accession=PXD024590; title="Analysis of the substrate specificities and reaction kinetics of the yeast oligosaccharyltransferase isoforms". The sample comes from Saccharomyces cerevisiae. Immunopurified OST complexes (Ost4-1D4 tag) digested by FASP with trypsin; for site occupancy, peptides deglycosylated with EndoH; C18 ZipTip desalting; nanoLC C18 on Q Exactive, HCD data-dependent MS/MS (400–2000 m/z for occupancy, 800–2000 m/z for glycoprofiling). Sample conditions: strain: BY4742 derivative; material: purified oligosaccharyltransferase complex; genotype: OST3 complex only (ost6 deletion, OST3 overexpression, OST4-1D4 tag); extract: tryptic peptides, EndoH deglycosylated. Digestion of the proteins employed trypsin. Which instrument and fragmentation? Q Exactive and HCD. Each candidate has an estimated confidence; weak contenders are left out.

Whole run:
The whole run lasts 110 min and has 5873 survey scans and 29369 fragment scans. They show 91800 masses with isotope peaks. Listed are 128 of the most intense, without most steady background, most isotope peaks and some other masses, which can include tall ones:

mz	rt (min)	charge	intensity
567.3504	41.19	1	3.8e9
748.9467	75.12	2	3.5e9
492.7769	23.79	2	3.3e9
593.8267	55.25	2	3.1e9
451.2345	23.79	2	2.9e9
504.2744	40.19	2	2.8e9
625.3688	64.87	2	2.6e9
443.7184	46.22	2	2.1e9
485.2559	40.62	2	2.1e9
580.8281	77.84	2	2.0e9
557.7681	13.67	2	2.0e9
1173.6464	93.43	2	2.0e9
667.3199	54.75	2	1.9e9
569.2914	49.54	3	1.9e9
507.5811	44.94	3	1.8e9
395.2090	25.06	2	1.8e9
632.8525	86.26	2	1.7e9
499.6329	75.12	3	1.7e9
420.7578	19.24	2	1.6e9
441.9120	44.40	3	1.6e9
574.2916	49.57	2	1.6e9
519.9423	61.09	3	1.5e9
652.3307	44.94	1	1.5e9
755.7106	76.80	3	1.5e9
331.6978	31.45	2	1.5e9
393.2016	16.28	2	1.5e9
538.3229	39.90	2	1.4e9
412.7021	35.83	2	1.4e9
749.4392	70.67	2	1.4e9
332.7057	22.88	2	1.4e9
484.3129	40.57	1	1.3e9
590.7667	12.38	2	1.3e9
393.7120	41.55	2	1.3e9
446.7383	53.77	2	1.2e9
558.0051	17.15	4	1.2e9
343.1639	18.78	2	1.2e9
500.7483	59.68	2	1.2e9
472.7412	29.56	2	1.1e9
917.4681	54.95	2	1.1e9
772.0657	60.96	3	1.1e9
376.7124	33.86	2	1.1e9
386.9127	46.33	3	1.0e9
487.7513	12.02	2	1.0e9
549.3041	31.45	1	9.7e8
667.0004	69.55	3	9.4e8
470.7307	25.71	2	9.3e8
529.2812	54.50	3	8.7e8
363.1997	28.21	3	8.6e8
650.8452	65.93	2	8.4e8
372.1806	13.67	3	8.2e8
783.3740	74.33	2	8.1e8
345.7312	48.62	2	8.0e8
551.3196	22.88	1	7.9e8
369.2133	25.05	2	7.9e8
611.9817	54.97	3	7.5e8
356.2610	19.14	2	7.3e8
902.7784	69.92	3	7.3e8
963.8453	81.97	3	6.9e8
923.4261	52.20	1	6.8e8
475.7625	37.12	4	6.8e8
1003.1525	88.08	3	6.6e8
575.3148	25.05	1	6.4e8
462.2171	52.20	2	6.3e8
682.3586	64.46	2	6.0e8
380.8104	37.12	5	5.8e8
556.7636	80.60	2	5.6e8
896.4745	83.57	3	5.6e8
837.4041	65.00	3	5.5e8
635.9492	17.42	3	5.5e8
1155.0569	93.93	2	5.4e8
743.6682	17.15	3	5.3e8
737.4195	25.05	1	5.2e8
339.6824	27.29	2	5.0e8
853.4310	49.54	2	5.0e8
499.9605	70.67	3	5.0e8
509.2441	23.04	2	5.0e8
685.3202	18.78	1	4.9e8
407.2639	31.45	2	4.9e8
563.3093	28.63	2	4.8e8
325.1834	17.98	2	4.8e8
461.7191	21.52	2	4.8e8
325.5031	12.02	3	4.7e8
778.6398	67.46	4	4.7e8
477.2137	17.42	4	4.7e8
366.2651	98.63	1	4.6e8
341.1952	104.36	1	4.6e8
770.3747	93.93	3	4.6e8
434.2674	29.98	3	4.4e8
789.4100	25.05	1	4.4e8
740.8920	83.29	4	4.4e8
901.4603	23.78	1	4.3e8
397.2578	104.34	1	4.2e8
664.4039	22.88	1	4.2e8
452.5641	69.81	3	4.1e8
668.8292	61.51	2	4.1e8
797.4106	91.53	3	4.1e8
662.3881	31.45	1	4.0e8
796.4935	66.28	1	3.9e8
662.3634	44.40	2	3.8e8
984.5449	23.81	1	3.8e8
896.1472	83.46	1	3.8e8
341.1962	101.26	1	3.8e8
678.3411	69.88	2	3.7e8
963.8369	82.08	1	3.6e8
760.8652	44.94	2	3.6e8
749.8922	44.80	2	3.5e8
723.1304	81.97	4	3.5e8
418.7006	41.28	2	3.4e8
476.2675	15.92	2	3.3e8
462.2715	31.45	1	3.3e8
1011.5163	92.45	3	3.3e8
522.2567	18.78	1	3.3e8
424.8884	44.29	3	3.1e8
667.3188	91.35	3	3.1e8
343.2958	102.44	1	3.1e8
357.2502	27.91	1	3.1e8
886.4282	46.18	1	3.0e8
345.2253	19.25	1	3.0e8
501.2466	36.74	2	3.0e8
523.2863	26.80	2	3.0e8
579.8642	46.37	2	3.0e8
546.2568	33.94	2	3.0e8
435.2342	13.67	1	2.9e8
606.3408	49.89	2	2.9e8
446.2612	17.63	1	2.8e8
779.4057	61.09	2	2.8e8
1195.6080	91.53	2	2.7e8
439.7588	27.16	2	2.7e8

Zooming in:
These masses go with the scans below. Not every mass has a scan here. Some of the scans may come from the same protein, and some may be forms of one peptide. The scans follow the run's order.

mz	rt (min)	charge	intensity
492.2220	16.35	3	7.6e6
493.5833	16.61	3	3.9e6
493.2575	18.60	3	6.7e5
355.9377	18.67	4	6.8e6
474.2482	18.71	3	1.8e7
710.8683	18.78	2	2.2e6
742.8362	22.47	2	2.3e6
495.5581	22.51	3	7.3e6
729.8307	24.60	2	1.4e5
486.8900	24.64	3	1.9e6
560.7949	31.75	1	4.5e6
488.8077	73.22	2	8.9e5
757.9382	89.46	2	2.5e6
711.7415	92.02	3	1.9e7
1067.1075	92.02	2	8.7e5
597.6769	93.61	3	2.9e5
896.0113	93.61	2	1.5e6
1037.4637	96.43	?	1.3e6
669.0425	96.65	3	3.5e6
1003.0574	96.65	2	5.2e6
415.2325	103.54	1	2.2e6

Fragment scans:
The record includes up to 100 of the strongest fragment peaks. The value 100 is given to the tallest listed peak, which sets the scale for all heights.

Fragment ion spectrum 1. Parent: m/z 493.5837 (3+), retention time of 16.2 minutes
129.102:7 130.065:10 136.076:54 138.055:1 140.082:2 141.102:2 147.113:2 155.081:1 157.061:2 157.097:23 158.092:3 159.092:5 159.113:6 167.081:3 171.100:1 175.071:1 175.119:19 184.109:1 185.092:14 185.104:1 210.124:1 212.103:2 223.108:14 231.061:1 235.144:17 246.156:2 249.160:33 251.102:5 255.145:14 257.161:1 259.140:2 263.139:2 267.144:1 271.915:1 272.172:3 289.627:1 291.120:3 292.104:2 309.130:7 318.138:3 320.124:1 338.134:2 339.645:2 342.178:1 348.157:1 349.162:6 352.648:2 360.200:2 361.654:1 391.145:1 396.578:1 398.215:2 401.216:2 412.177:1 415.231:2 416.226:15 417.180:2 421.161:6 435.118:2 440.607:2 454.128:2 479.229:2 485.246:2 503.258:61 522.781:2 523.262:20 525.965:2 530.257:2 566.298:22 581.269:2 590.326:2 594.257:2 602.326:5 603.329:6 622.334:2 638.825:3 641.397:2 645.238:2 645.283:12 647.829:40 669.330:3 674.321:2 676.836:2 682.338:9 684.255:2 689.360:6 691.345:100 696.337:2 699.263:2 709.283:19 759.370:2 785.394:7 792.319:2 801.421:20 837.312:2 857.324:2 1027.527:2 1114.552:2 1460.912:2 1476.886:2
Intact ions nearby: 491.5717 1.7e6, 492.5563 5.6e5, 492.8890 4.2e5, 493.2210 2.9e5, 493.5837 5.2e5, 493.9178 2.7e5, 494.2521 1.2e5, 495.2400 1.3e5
Fragment assignments: {"Y immonium": 136.076, "internal-SS-H2O": 157.061, "a2+": 157.097, "y1-NH3+": 158.092, "b2-H2O+": 167.081, "internal-SS": 175.071, "y1+": 175.119, "internal-PN-CO": 184.109, "b2+": 185.092, "internal-PN": 212.103, "internal-SY-CO": 223.108, "internal-SY": 251.102, "y2-NH3+": 259.140, "internal-SYS-H2O": 320.124, "internal-SYS": 338.134, "b3+": 348.157, "y7++": 401.216, "b4-H2O+": 417.180, "y9++": 522.781, "y10++": 566.298, "y5+": 590.326, "y11-H2O++": 638.825, "y11++": 647.829, "y12-H2O++": 682.338, "y12++": 691.345, "y7+": 801.421, "y9-NH3+": 1027.527, "y10-NH3+": 1114.552}
Interpretation: PSYSSRPNVNTTR, probability 0.99
From: Nucleoporin POM152 (POM152, P39685)

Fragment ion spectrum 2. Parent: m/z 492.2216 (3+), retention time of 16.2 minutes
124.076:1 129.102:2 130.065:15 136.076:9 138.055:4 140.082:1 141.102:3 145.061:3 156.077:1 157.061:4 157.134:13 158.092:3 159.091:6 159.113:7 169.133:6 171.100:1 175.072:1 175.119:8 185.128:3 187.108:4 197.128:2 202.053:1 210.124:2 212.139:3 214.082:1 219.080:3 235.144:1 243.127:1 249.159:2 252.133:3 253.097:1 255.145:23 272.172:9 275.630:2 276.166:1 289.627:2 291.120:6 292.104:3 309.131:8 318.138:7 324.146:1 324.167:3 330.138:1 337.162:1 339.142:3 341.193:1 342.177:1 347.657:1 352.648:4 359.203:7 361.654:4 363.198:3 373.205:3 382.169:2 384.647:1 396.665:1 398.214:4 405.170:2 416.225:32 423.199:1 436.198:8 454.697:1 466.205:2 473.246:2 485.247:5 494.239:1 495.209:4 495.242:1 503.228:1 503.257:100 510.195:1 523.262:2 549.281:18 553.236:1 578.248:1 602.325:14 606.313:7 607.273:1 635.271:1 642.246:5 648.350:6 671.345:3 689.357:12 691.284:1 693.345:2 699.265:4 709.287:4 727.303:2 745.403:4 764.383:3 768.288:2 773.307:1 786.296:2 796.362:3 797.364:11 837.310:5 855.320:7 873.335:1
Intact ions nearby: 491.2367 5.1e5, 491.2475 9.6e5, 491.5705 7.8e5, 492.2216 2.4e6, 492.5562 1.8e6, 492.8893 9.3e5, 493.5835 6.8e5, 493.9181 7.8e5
Fragment assignments: {"internal-GS": 145.061, "internal-SS-H2O": 157.061, "y1-NH3+": 158.092, "W immonium": 159.091, "internal-SV-CO": 159.113, "y3-H2O++": 171.100, "internal-SS": 175.072, "y1+": 175.119, "internal-SV": 187.108, "y5-H2O++": 243.127, "y5++": 252.133, "y2-NH3+": 255.145, "y2+": 272.172, "b3-H2O+": 291.120, "b3-NH3+": 292.104, "b3+": 309.131, "internal-HW": 324.146, "y3-H2O+": 341.193, "y3-NH3+": 342.177, "y3+": 359.203, "b7-H2O++": 384.647, "y4-H2O+": 398.214, "y4+": 416.225, "y5-H2O+": 485.247, "b4+": 495.209, "y5+": 503.257, "b5-CH4SO+": 578.248, "y6+": 602.325, "b6-CH4SO+": 635.271, "b5+": 642.246, "y7-H2O+": 671.345, "y7+": 689.357, "b6+": 699.265, "b7-H2O+": 768.288, "b7+": 786.296, "b8-H2O+": 855.320, "b8+": 873.335}
Interpretation: GNHWM(ox)GSSVSGSPR, probability 0.99
From: Nucleoporin POM152 (POM152, P39685)

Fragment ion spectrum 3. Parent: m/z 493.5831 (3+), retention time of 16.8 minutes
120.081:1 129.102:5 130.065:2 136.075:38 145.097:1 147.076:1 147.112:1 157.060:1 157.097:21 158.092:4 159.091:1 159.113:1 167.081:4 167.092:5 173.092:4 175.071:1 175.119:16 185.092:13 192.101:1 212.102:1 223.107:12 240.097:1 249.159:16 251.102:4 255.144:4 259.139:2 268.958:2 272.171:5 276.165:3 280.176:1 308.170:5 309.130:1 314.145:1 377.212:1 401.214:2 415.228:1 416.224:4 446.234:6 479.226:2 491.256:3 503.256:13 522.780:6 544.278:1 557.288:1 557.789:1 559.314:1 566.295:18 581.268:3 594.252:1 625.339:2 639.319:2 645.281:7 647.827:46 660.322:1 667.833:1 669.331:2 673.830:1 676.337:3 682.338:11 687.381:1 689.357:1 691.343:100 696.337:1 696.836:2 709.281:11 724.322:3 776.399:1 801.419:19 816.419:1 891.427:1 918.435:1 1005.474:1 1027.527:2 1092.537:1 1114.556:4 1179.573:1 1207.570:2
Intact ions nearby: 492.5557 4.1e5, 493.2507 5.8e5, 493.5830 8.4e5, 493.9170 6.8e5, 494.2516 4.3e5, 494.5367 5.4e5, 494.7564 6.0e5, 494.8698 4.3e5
The same precursor as scan 1. The peaks in common include scan 1's b2+, y1+, y7+, y7++, y9++, y10++, y11++ and y12++.
Fragment assignments: {"Y immonium": 136.075, "internal-SS-CO": 147.076, "internal-SS-H2O": 157.060, "a2+": 157.097, "y1-NH3+": 158.092, "b2-H2O+": 167.081, "internal-SS": 175.071, "y1+": 175.119, "b2+": 185.092, "internal-PN": 212.102, "internal-SY-CO": 223.107, "internal-SY": 251.102, "y2-NH3+": 259.139, "y2+": 276.165, "y3+": 377.212, "y7++": 401.214, "y4+": 491.256, "y9++": 522.780, "y10-H2O++": 557.288, "y10-H2O++ isotope": 557.789, "y10++": 566.295, "y11-NH3++": 639.319, "y11++": 647.827, "y12-H2O++": 682.338, "y12++": 691.343, "y7+": 801.419, "y9-NH3+": 1027.527, "y10-NH3+": 1114.556}
Interpretation: PSYSSRPNVNTTR, probability 0.99
From: Nucleoporin POM152 (POM152, P39685)

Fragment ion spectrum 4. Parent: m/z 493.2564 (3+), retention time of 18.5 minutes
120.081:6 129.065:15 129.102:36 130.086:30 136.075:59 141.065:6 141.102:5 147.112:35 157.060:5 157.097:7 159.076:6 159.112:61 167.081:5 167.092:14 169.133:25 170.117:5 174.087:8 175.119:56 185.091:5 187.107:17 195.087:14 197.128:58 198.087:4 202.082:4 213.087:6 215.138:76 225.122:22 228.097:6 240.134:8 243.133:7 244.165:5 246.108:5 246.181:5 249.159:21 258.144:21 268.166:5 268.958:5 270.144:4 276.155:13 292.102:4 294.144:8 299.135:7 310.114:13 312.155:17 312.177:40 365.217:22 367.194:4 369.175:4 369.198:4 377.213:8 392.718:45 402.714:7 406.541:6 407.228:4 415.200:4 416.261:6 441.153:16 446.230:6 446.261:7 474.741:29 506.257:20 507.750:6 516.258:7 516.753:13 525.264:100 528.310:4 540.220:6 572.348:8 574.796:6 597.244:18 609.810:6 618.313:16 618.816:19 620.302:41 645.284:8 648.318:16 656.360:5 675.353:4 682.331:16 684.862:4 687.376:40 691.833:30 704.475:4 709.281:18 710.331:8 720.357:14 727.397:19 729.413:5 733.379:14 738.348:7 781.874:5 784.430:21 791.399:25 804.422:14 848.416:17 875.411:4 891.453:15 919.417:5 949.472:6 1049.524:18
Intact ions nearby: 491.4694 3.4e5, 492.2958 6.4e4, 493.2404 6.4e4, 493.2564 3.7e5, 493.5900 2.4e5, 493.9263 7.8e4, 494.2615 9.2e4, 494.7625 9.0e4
Fragment assignments: {"y1+": 175.119, "a2+": 215.138, "b2-H2O+": 225.122, "internal-TGS-H2O": 228.097, "internal-VTG-H2O": 240.134, "b2+": 243.133, "internal-TGS": 246.108, "internal-VTG": 258.144, "b3-H2O+": 312.155, "y2+": 312.177, "y5++": 367.194, "y6++": 402.714, "y7++": 446.230, "y8++": 474.741, "y3+": 506.257, "y9-H2O++": 516.258, "y9-NH3++": 516.753, "y9++": 525.264, "y10++": 574.796, "y11++": 618.313, "y11++ isotope": 618.816, "y4+": 620.302, "y5+": 733.379, "y6+": 804.422, "y7+": 891.453, "y9+": 1049.524}
Interpretation: ELSVTGSAINH(cam)HR, probability 0.70
From: Nucleoporin POM152 (POM152, P39685), if the peptide is right

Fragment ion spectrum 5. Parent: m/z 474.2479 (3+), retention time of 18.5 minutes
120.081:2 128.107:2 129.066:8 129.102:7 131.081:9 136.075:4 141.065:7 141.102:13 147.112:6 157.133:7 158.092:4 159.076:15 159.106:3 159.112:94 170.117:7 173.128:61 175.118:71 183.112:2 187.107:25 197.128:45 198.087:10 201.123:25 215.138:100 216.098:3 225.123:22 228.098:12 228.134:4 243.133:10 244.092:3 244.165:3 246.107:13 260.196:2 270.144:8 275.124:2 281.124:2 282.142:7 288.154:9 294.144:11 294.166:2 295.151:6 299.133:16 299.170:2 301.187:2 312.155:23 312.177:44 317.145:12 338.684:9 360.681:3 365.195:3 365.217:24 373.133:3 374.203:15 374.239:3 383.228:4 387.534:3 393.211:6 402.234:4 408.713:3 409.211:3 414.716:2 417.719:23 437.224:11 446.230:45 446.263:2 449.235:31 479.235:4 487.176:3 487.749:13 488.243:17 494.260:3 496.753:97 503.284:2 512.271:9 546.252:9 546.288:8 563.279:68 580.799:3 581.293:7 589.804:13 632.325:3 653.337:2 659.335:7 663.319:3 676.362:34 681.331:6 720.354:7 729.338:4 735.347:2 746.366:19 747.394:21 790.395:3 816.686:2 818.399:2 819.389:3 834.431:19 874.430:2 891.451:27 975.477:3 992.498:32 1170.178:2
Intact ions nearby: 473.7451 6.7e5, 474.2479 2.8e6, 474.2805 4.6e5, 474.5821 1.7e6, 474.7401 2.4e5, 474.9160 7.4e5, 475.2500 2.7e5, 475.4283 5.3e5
Fragment assignments: {"internal-TG-CO": 131.081, "internal-TG-H2O": 141.065, "y1-NH3+": 158.092, "internal-TG": 159.076, "internal-SV-CO": 159.112, "internal-LS-CO": 173.128, "y1+": 175.118, "internal-LS-H2O": 183.112, "internal-SV": 187.107, "internal-GSA-H2O": 198.087, "internal-LS": 201.123, "a2+": 215.138, "internal-GSA": 216.098, "y3++": 225.123, "internal-TGS-H2O": 228.098, "internal-IN": 228.134, "b2+": 243.133, "internal-TGS": 246.107, "internal-SVT-H2O": 270.144, "internal-HH": 275.124, "y4++": 282.142, "internal-SVT": 288.154, "y2-H2O+": 294.166, "y2-NH3+": 295.151, "internal-AIN": 299.170, "b3-H2O+": 312.155, "y2+": 312.177, "internal-TGSA": 317.145, "y5++": 338.684, "y6++": 374.203, "y7-H2O++": 408.713, "y7-H2O++ isotope": 409.211, "y7++": 417.719, "y8-H2O++": 437.224, "y8++": 446.230, "y3+": 449.235, "y9-H2O++": 487.749, "y9-NH3++": 488.243, "y9++": 496.753, "b5-H2O+": 512.271, "y4-NH3+": 546.252, "y10++": 546.288, "y4+": 563.279, "y11-H2O++": 580.799, "y11-NH3++": 581.293, "y11++": 589.804, "y5-NH3+": 659.335, "y5+": 676.362, "y6+": 747.394, "y7+": 834.431, "y8-NH3+": 874.430, "y8+": 891.451, "y9-NH3+": 975.477, "y9+": 992.498}
Interpretation: ELSVTGSAINHHR, probability 0.99
From: Nucleoporin POM152 (POM152, P39685)

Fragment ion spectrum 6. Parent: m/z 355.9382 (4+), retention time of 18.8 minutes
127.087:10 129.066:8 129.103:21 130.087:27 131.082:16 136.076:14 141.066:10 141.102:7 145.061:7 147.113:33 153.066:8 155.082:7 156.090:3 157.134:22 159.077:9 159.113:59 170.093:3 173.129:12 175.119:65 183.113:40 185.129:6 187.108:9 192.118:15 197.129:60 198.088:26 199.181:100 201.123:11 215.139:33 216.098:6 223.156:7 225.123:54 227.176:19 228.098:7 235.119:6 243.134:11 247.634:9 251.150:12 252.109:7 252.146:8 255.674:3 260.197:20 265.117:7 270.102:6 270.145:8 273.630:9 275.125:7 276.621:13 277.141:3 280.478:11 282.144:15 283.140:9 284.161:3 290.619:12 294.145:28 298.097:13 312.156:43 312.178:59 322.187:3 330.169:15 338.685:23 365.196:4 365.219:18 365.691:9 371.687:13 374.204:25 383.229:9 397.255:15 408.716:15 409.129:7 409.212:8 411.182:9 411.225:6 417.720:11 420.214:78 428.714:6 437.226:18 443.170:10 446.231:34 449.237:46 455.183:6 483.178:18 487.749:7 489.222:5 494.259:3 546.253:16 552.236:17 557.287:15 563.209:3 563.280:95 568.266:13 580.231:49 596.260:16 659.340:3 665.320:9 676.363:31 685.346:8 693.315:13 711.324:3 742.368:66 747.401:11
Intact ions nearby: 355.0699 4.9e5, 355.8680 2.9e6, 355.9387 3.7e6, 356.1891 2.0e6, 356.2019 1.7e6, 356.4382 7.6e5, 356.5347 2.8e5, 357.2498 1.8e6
The same neutral mass as scan 5, in a different charge state and at about the same time. Recurring here: that scan's y4+, y4++, y5+, y5++, y6+, y6++, y7++ and y8++.
Fragment assignments: {"y1+": 175.119, "internal-GSA-H2O": 198.088, "a2+": 215.139, "internal-GSA": 216.098, "y3++": 225.123, "b2+": 243.134, "y4-NH3++": 273.630, "y4++": 282.144, "b3-H2O+": 312.156, "y2+": 312.178, "b3+": 330.169, "y5++": 338.685, "internal-INH": 365.196, "y6-NH3++": 365.691, "y6++": 374.204, "y7-H2O++": 408.716, "b4-H2O+": 411.225, "y7++": 417.720, "y8-H2O++": 437.226, "y8++": 446.231, "y3+": 449.237, "y9-H2O++": 487.749, "y4-NH3+": 546.253, "y4+": 563.280, "y5-NH3+": 659.340, "y5+": 676.363, "y6+": 747.401}
Interpretation: ELSVTGSAINHHR, probability 0.99
From: Nucleoporin POM152 (POM152, P39685)
Apparently also in the isolation window: ILPGQC(cam)HIK, 3+, precursor 355.87. Ions: y1+ 147.113, b2+ 227.176, y2+ 260.197, y3+ 397.255, y4+ 557.287, y5+ 685.346, y6+ 742.368

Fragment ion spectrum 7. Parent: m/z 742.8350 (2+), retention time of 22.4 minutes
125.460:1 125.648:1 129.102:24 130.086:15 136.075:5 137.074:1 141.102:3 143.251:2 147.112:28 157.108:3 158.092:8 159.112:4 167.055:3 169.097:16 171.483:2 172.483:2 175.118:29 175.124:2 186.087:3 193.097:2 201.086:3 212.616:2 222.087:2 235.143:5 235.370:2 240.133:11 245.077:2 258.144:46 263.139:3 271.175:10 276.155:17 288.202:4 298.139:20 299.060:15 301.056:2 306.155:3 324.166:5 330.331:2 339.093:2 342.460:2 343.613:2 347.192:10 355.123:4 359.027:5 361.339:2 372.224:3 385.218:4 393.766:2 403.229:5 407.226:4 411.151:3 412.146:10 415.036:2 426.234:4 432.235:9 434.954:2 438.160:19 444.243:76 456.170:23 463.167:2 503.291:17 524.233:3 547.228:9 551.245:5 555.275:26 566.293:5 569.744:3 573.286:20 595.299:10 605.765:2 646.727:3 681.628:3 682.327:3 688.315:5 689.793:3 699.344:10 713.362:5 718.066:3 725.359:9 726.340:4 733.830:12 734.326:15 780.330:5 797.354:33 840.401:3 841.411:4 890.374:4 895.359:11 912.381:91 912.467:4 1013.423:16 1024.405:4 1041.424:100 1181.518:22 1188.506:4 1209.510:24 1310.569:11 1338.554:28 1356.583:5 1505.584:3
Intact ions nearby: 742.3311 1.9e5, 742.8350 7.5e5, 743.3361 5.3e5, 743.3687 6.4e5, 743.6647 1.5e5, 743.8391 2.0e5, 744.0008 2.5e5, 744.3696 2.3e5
Fragment assignments: {"y1-H2O+": 129.102, "y1-NH3+": 130.086, "Y immonium": 136.075, "internal-PA-CO": 141.102, "y1+": 147.112, "internal-PA": 169.097, "internal-AE": 201.086, "internal-DE": 245.077, "y2-H2O+": 258.144, "y2+": 276.155, "internal-EPA": 298.139, "y3+": 347.192, "y4-H2O+": 426.234, "b3+": 432.235, "y4+": 444.243, "y5-H2O+": 555.275, "b9++": 569.744, "y5+": 573.286, "b4+": 595.299, "b5+": 682.327, "y6+": 688.315, "precursor-H2O++": 733.830, "precursor-NH3++": 734.326, "b6-NH3+": 780.330, "b6+": 797.354, "y8+": 890.374, "b7-NH3+": 895.359, "b7+": 912.381, "a8+": 1013.423, "b8-NH3+": 1024.405, "b8+": 1041.424, "a10+": 1181.518, "b10+": 1209.510, "b11+": 1338.554}
Interpretation: RFQYSDDEPAEK, probability 0.99
From: Nucleoporin POM152 (POM152, P39685)

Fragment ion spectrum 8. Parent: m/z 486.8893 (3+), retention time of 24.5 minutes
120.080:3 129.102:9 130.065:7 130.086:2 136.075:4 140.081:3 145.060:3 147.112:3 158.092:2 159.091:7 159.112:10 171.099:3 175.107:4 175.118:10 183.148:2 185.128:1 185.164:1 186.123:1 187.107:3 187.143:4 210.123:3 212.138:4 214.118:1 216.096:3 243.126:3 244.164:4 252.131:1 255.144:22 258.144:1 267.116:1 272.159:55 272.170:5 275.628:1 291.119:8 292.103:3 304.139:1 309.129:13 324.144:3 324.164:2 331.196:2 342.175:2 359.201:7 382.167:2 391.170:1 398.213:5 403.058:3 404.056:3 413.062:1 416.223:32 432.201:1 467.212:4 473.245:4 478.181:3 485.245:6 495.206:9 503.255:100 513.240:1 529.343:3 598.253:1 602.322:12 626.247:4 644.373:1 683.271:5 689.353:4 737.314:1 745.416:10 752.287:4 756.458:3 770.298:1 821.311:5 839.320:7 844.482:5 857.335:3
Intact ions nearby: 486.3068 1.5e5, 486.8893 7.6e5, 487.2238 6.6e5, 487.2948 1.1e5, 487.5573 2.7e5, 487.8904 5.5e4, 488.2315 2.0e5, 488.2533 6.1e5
Relative to scan 2, the neutral mass is about 16.00 Da lighter. The peaks in common include scan 2's y1+, y2+, y3+, y4+, y5+, y5++, y6+ and y7+. Shifted by that mass: that scan's b5+ to 626.247, b6+ to 683.271, b7+ to 770.298, b8+ to 857.335.
Fragment assignments: {"internal-GS": 145.060, "y1-NH3+": 158.092, "W immonium": 159.091, "internal-SV-CO": 159.112, "y3-H2O++": 171.099, "y1+": 175.118, "internal-SV": 187.107, "y5-H2O++": 243.126, "y5++": 252.131, "y2-NH3+": 255.144, "y2+": 272.170, "b3-H2O+": 291.119, "b3-NH3+": 292.103, "b3+": 309.129, "internal-HW": 324.144, "y3-NH3+": 342.175, "y3+": 359.201, "y4-H2O+": 398.213, "y4+": 416.223, "a4+": 467.212, "b4-NH3+": 478.181, "y5-H2O+": 485.245, "b4+": 495.206, "y5+": 503.255, "a5+": 598.253, "y6+": 602.322, "b5+": 626.247, "b6+": 683.271, "y7+": 689.353, "b7-H2O+": 752.287, "b7+": 770.298, "b8-H2O+": 839.320, "b8+": 857.335}
Interpretation: GNHWMGSSVSGSPR, probability 0.99
From: Nucleoporin POM152 (POM152, P39685)

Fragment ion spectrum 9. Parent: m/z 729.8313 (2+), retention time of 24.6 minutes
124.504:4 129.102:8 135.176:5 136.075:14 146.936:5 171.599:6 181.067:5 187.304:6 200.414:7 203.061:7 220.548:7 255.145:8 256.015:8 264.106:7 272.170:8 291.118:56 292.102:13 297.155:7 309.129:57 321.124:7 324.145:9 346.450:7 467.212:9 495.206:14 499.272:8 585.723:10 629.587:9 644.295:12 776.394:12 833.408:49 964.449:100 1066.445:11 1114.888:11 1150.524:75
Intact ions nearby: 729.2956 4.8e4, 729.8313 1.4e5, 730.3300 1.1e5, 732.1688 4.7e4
The same neutral mass as scan 8, in a different charge state and at about the same time. The peaks in common include scan 8's b3+, b4+ and y2+.
Fragment assignments: {"y2-NH3+": 255.145, "y2+": 272.170, "b3-H2O+": 291.118, "b3-NH3+": 292.102, "b3+": 309.129, "internal-HW": 324.145, "a4+": 467.212, "b4+": 495.206, "y12++": 644.295, "y8+": 776.394, "y9+": 833.408, "y10+": 964.449, "y11+": 1150.524}
Interpretation: GNHWMGSSVSGSPR, probability 0.90
From: Nucleoporin POM152 (POM152, P39685)

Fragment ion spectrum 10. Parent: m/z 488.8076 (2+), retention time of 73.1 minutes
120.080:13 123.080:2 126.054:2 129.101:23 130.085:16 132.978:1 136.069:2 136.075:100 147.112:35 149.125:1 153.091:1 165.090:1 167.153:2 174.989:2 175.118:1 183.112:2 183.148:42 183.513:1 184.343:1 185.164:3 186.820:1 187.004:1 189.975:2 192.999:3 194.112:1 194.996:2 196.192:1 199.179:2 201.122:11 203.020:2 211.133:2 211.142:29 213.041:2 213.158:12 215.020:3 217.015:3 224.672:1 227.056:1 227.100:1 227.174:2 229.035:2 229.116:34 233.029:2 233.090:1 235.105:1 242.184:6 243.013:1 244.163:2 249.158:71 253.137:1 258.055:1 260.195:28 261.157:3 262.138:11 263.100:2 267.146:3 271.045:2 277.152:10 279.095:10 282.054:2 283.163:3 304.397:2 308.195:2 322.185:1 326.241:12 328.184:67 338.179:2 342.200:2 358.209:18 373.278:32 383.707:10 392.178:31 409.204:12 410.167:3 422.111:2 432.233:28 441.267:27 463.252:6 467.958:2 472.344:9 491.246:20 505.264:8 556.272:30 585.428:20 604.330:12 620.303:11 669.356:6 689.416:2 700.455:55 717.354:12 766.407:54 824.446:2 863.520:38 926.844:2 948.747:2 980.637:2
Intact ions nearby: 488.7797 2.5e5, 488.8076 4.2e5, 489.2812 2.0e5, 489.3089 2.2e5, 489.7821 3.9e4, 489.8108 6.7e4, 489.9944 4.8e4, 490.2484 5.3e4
Fragment assignments: {"y1-H2O+": 129.101, "y1-NH3+": 130.085, "Y immonium": 136.075, "y1+": 147.112, "internal-LV-CO": 185.164, "internal-IL-CO": 199.179, "internal-DL-CO": 201.122, "internal-LV": 213.158, "internal-IL": 227.174, "internal-DL": 229.116, "y2-H2O+": 242.184, "a2+": 249.158, "y2+": 260.195, "b2+": 277.152, "internal-YD": 279.095, "internal-LVI": 326.241, "internal-DLV": 328.184, "y3+": 373.278, "b3+": 392.178, "internal-DLVI": 441.267, "y4+": 472.344, "internal-YDLV": 491.246, "b4+": 505.264, "y5+": 585.428, "b5+": 604.330, "y6+": 700.455, "y7+": 863.520}
Interpretation: IYDLVILK, probability 0.99
From: Nucleoporin POM152 (POM152, P39685)
Apparently also in the isolation window: LPPIFFDK, 2+, precursor 488.78. Ions: b2+ 211.142, y2+ 262.138, b3+ 308.195, y3+ 409.204, y4+ 556.272, y5+ 669.356, y6+ 766.407

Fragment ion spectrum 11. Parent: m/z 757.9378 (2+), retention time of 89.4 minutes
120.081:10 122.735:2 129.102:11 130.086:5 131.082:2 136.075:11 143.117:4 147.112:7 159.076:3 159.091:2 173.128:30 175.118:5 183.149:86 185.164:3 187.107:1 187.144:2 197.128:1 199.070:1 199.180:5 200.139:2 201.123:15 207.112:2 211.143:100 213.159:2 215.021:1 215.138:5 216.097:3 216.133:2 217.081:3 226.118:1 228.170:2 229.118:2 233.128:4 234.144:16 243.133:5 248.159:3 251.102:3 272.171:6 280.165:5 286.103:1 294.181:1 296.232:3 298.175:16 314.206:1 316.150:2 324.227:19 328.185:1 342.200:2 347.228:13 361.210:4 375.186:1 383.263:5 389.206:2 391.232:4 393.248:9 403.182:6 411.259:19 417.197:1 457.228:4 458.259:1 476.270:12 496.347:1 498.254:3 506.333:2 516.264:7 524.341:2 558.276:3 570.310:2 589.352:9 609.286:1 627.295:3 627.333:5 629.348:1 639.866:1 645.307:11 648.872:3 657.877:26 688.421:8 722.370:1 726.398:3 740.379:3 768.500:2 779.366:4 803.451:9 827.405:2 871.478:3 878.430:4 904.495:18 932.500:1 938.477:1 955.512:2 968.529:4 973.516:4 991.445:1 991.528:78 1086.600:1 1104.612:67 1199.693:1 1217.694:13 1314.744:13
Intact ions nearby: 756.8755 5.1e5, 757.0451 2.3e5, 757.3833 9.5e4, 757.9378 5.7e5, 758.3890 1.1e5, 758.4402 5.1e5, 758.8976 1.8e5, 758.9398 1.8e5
Fragment assignments: {"y1-H2O+": 129.102, "y1-NH3+": 130.086, "y1+": 147.112, "a2+": 173.128, "internal-LP-CO": 183.149, "internal-VL-CO": 185.164, "internal-TD-H2O": 199.070, "b2+": 201.123, "internal-LP": 211.143, "internal-VL": 213.159, "internal-LE-CO": 215.138, "y2-H2O+": 216.133, "internal-TD": 217.081, "y2+": 234.144, "internal-LE": 243.133, "b3-H2O+": 280.165, "b3+": 298.175, "internal-LIS": 314.206, "internal-TDV": 316.150, "internal-LPL": 324.227, "internal-DVL": 328.185, "internal-VLE": 342.200, "y3+": 347.228, "a4+": 383.263, "b4-H2O+": 393.248, "internal-STDV": 403.182, "b4+": 411.259, "internal-ISTD": 417.197, "internal-DVLE": 457.228, "y4-H2O+": 458.259, "y4+": 476.270, "a5+": 496.347, "b5-H2O+": 506.333, "b5+": 524.341, "y5+": 589.352, "internal-PLISTD": 627.333, "y12-H2O++": 648.872, "y12++": 657.877, "y6+": 688.421, "y7+": 803.451, "y8+": 904.495, "y9-H2O+": 973.516, "y9+": 991.528, "y10-H2O+": 1086.600, "y10+": 1104.612, "y11-H2O+": 1199.693, "y11+": 1217.694, "y12+": 1314.744}
Interpretation: SLPLISTDVLEISK, probability 0.99
From: Nucleoporin POM152 (POM152, P39685)

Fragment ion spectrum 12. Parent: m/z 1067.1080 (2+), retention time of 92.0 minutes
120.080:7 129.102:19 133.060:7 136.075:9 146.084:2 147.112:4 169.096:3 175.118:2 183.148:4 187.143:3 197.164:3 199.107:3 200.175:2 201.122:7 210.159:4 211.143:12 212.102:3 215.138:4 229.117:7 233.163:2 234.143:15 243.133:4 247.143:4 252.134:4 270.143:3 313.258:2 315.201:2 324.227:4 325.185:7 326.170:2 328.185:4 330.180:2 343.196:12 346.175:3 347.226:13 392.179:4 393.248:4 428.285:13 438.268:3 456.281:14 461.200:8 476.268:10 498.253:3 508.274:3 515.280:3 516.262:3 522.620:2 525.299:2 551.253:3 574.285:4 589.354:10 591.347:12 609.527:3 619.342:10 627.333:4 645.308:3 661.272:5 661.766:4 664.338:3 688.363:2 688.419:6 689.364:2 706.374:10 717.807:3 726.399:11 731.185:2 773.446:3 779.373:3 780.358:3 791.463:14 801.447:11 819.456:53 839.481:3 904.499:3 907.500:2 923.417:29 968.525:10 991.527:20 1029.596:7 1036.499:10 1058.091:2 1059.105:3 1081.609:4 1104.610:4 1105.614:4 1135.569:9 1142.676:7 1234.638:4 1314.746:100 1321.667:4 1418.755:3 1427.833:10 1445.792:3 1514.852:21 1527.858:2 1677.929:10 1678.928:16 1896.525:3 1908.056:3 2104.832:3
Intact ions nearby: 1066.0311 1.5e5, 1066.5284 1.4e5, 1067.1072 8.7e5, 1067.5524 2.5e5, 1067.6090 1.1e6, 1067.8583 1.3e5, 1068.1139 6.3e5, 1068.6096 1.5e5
Compared with scan 11, this peptide measures about 618.34 Da heavier. Shared peaks include scan 11's y3+, y4+, y5+, y6+, y8+, y9+, y10+ and y12+. Moved by the same mass: that scan's b2+ to 819.456 (b7+ here), b4+ to 1029.596 (b9+ here), b5+ to 1142.676 (b10+ here).
Fragment assignments: {"y1-H2O+": 129.102, "Y immonium": 136.075, "y1+": 147.112, "a2+": 200.175, "internal-SL": 201.122, "b2-H2O+": 210.159, "b2-NH3+": 211.143, "internal-LE-CO": 215.138, "internal-DI": 229.117, "y2+": 234.143, "internal-LE": 243.133, "a3+": 315.201, "internal-LPL": 324.227, "b3-H2O+": 325.185, "b3-NH3+": 326.170, "internal-VDI": 328.185, "b3+": 343.196, "y3+": 347.226, "internal-DIY": 392.179, "a4+": 428.285, "b4-H2O+": 438.268, "b4+": 456.281, "y4+": 476.268, "y5+": 589.354, "a5+": 591.347, "b5+": 619.342, "internal-PLISTD": 627.333, "b6-H2O+": 688.363, "y6+": 688.419, "b6+": 706.374, "a7+": 791.463, "b7-H2O+": 801.447, "b7+": 819.456, "y8+": 904.499, "y9+": 991.527, "b9+": 1029.596, "precursor-H2O++": 1058.091, "y10+": 1104.610, "y10+ isotope": 1105.614, "b10+": 1142.676, "y12+": 1314.746, "y13+": 1427.833, "b13+": 1445.792, "y14+": 1514.852, "y15+": 1677.929, "y15+ isotope": 1678.928}
Interpretation: KVDIYSLPLISTDVLEISK, probability 0.99
From: Nucleoporin POM152 (POM152, P39685)

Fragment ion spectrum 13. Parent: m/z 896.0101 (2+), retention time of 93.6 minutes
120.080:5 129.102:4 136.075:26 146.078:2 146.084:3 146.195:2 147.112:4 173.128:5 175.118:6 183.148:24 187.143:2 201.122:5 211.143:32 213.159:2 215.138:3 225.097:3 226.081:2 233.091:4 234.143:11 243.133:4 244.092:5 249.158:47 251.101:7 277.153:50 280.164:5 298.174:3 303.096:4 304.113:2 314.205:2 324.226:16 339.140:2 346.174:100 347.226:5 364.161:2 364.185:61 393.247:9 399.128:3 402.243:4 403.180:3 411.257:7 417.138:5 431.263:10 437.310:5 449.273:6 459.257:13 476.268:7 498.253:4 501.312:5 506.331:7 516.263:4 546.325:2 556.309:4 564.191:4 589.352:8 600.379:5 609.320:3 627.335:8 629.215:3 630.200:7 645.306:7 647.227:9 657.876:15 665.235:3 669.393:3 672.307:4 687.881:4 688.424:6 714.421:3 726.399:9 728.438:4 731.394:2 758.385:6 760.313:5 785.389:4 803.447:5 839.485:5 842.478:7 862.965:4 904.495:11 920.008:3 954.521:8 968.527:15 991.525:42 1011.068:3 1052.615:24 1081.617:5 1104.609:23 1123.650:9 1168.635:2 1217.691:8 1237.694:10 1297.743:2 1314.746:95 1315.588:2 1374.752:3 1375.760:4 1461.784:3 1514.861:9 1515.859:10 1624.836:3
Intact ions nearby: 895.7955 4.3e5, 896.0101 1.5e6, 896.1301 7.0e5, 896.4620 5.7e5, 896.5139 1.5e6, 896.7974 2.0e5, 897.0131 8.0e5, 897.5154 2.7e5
Compared with scan 11, the neutral mass is about 276.14 Da heavier. Shared peaks include scan 11's y6+, y7+, y8+, y9+, y10+, y11+, y12+ and y12++.
Fragment assignments: {"y1-H2O+": 129.102, "Y immonium": 136.075, "y1+": 147.112, "internal-SL-CO": 173.128, "internal-LP-CO": 183.148, "internal-SL": 201.122, "internal-LP": 211.143, "internal-VL": 213.159, "internal-LE-CO": 215.138, "internal-YS-H2O": 233.091, "y2+": 234.143, "internal-LE": 243.133, "a2+": 249.158, "internal-YS": 251.101, "b2+": 277.153, "internal-SLP-H2O": 280.164, "internal-SLP": 298.174, "internal-STD": 304.113, "internal-LIS": 314.205, "internal-LPL": 324.226, "b3-H2O+": 346.174, "y3+": 347.226, "b3+": 364.185, "internal-STDV": 403.180, "internal-SLPL": 411.257, "internal-LPLI": 437.310, "b4-H2O+": 459.257, "y4+": 476.268, "b5-H2O+": 556.309, "y5+": 589.352, "internal-PLISTD": 627.335, "y12++": 657.876, "b6-H2O+": 669.393, "y6+": 688.424, "y13++": 714.421, "y7+": 803.447, "y8+": 904.495, "y9+": 991.525, "y10+": 1104.609, "y11+": 1217.691, "b12-H2O+": 1297.743, "y12+": 1314.746, "y14+": 1514.861, "y14+ isotope": 1515.859}
Interpretation: IYSLPLISTDVLEISK, probability 0.99
From: Nucleoporin POM152 (POM152, P39685)

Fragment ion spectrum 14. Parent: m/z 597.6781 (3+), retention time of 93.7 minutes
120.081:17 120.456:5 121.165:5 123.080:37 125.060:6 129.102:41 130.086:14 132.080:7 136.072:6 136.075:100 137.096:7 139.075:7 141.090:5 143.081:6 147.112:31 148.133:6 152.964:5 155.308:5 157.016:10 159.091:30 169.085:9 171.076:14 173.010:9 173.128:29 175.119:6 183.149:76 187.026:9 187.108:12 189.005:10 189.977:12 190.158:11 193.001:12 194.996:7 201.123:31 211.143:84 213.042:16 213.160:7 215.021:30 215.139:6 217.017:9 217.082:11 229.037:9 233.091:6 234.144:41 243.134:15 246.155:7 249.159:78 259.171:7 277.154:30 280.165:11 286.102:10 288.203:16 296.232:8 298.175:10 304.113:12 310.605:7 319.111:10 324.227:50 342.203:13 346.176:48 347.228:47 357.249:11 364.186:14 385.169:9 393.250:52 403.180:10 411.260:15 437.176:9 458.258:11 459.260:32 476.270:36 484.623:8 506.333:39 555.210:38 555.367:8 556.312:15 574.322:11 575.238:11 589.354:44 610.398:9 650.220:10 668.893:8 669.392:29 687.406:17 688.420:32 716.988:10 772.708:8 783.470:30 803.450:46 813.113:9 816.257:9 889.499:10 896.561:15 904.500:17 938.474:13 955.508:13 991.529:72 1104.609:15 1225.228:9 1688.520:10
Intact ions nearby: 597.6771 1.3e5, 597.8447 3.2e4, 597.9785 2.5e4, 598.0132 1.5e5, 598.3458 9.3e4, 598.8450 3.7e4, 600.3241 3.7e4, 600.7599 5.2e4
The same neutral mass as scan 13, at another charge and at about the same time. Recurring here: scan 13's y3+, y4+, y5+, y6+, y7+, y8+, y9+ and y10+.
Fragment assignments: {"y1-H2O+": 129.102, "y1-NH3+": 130.086, "Y immonium": 136.075, "y1+": 147.112, "y2+": 234.144, "a2+": 249.159, "b2+": 277.154, "internal-SLP-H2O": 280.165, "internal-STD-H2O": 286.102, "internal-SLP": 298.175, "internal-STD": 304.113, "internal-LPL": 324.227, "internal-VLE": 342.203, "b3-H2O+": 346.176, "y3+": 347.228, "b3+": 364.186, "internal-STDV": 403.180, "internal-SLPL": 411.260, "y4-H2O+": 458.258, "b4-H2O+": 459.260, "y4+": 476.270, "b5-H2O+": 556.312, "b5+": 574.322, "y5+": 589.354, "b6-H2O+": 669.392, "b6+": 687.406, "y6+": 688.420, "y7+": 803.450, "y8+": 904.500, "y9+": 991.529, "y10+": 1104.609}
Interpretation: IYSLPLISTDVLEISK, probability 0.99
From: Nucleoporin POM152 (POM152, P39685)

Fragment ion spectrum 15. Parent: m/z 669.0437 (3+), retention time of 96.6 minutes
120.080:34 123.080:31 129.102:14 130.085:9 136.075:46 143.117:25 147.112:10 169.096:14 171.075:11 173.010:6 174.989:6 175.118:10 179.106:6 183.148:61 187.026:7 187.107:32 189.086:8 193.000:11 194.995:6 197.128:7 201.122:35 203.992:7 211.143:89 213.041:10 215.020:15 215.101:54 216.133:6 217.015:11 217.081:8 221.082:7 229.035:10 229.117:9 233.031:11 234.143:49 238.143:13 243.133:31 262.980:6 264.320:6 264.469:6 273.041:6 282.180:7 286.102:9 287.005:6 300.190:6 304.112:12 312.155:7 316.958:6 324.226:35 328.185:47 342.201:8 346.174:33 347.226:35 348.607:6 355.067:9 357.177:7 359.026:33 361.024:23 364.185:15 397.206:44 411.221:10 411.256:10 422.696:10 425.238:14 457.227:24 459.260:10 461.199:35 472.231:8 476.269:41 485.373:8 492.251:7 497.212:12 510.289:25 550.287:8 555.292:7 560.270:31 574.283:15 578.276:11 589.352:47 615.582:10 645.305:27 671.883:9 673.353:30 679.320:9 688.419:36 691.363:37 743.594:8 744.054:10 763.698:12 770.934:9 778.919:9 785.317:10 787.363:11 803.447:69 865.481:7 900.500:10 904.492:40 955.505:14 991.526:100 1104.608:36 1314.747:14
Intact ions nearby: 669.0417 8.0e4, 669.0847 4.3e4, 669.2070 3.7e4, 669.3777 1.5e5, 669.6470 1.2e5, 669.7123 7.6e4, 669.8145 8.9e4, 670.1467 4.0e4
Compared with scan 12, this peptide measures about 128.09 Da lighter. Shared peaks include that scan's y3+, y4+, y5+, y6+, y8+, y9+, y10+ and y12+. Shifted by that mass: scan 12's b3+ to 215.101 (b2+ here), b4+ to 328.185 (b3+ here), b6+ to 578.276 (b5+ here), b7+ to 691.363 (b6+ here).
Fragment assignments: {"y1-H2O+": 129.102, "y1-NH3+": 130.085, "Y immonium": 136.075, "y1+": 147.112, "internal-ST-H2O": 171.075, "internal-LP-CO": 183.148, "a2+": 187.107, "internal-ST": 189.086, "internal-SL": 201.122, "internal-LP": 211.143, "b2+": 215.101, "y2-H2O+": 216.133, "internal-TD": 217.081, "internal-DI": 229.117, "y2+": 234.143, "internal-LE": 243.133, "internal-STD-H2O": 286.102, "a3+": 300.190, "internal-STD": 304.112, "internal-LPL": 324.226, "b3+": 328.185, "internal-VLE": 342.201, "internal-IYS-H2O": 346.174, "y3+": 347.226, "internal-IYS": 364.185, "internal-SLPL": 411.256, "internal-DVLE": 457.227, "y4+": 476.269, "a5+": 550.287, "b5-H2O+": 560.270, "b5+": 578.276, "y5+": 589.352, "b6-H2O+": 673.353, "y6+": 688.419, "b6+": 691.363, "y7+": 803.447, "y8+": 904.492, "y9+": 991.526, "y10+": 1104.608, "y12+": 1314.747}
Interpretation: VDIYSLPLISTDVLEISK, probability 0.99
From: Nucleoporin POM152 (POM152, P39685)

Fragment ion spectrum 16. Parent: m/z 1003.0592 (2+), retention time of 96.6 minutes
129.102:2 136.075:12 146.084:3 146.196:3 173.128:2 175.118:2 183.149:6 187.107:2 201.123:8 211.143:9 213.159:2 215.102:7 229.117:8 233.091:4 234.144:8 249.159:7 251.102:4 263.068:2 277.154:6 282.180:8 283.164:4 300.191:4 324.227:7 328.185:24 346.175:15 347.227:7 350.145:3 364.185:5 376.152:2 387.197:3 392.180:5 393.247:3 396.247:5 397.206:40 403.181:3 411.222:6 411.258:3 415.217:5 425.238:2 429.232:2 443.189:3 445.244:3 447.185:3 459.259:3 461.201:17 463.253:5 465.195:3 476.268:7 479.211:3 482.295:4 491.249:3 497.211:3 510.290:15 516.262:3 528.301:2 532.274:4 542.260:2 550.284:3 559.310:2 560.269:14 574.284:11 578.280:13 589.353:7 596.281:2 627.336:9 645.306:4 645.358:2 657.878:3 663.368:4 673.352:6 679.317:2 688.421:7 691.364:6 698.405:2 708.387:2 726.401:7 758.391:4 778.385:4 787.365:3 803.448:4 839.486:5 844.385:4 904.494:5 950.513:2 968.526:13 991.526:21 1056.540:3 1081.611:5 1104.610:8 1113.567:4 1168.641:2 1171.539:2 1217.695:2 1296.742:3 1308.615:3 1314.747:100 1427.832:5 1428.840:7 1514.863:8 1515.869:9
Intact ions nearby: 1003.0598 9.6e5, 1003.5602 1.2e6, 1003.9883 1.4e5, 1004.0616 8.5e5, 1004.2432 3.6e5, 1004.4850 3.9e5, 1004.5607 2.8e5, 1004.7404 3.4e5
The same neutral mass as scan 15, in a different charge state and at about the same time. Recurring here: that scan's y4+, y5+, y6+, y7+, y8+, y9+, y10+ and y12+.
Fragment assignments: {"y1-H2O+": 129.102, "Y immonium": 136.075, "internal-SL-CO": 173.128, "internal-LP-CO": 183.149, "a2+": 187.107, "internal-SL": 201.123, "internal-LP": 211.143, "internal-VL": 213.159, "b2+": 215.102, "internal-DI": 229.117, "internal-YS-H2O": 233.091, "y2+": 234.144, "internal-IY-CO": 249.159, "internal-YS": 251.102, "internal-IY": 277.154, "a3+": 300.191, "internal-LPL": 324.227, "b3+": 328.185, "internal-IYS-H2O": 346.175, "y3+": 347.227, "internal-IYS": 364.185, "internal-DIY": 392.180, "internal-STDV": 403.181, "internal-SLPL": 411.258, "internal-TDVL": 429.232, "a4+": 463.253, "y4+": 476.268, "internal-DIYS": 479.211, "b4+": 491.249, "a5+": 550.284, "b5-H2O+": 560.269, "b5+": 578.280, "y5+": 589.353, "internal-PLISTD": 627.336, "y12++": 657.878, "a6+": 663.368, "b6-H2O+": 673.352, "y6+": 688.421, "b6+": 691.364, "y7+": 803.448, "y8+": 904.494, "y9+": 991.526, "y10+": 1104.610, "y11+": 1217.695, "y12-H2O+": 1296.742, "y12+": 1314.747, "y13+": 1427.832, "y13+ isotope": 1428.840, "y14+": 1514.863, "y14+ isotope": 1515.869}
Interpretation: VDIYSLPLISTDVLEISK, probability 0.99
From: Nucleoporin POM152 (POM152, P39685)

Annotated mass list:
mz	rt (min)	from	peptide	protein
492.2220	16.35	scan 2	GNHWM(ox)GSSVSGSPR	POM152
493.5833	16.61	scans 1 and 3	PSYSSRPNVNTTR	POM152
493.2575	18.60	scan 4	ELSVTGSAINH(cam)HR (uncertain)	POM152, if the peptide is right
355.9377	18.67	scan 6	ELSVTGSAINHHR	POM152
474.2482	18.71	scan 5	ELSVTGSAINHHR	POM152
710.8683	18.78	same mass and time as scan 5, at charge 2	ELSVTGSAINHHR	POM152
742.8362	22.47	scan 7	RFQYSDDEPAEK	POM152
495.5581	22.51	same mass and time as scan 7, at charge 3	RFQYSDDEPAEK	POM152
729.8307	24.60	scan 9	GNHWMGSSVSGSPR	POM152
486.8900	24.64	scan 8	GNHWMGSSVSGSPR	POM152
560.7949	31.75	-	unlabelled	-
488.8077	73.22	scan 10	IYDLVILK	POM152
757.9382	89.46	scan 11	SLPLISTDVLEISK	POM152
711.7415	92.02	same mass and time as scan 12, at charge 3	KVDIYSLPLISTDVLEISK	POM152
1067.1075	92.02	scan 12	KVDIYSLPLISTDVLEISK	POM152
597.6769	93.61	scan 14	IYSLPLISTDVLEISK	POM152
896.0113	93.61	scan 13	IYSLPLISTDVLEISK	POM152
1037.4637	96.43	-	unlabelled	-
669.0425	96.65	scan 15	VDIYSLPLISTDVLEISK	POM152
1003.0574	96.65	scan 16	VDIYSLPLISTDVLEISK	POM152
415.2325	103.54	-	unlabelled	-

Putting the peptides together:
- Scans 1, 2, 3, 5, 6, 7, 8, 9, 10, 11, 12, 13, 14, 15 and 16: 9 peptides of Nucleoporin POM152 (POM152, P39685). These scans cover residues 14-52, 90-108, 125-132 and 216-228 of its 1337 residues. Scan 4 may belong here too.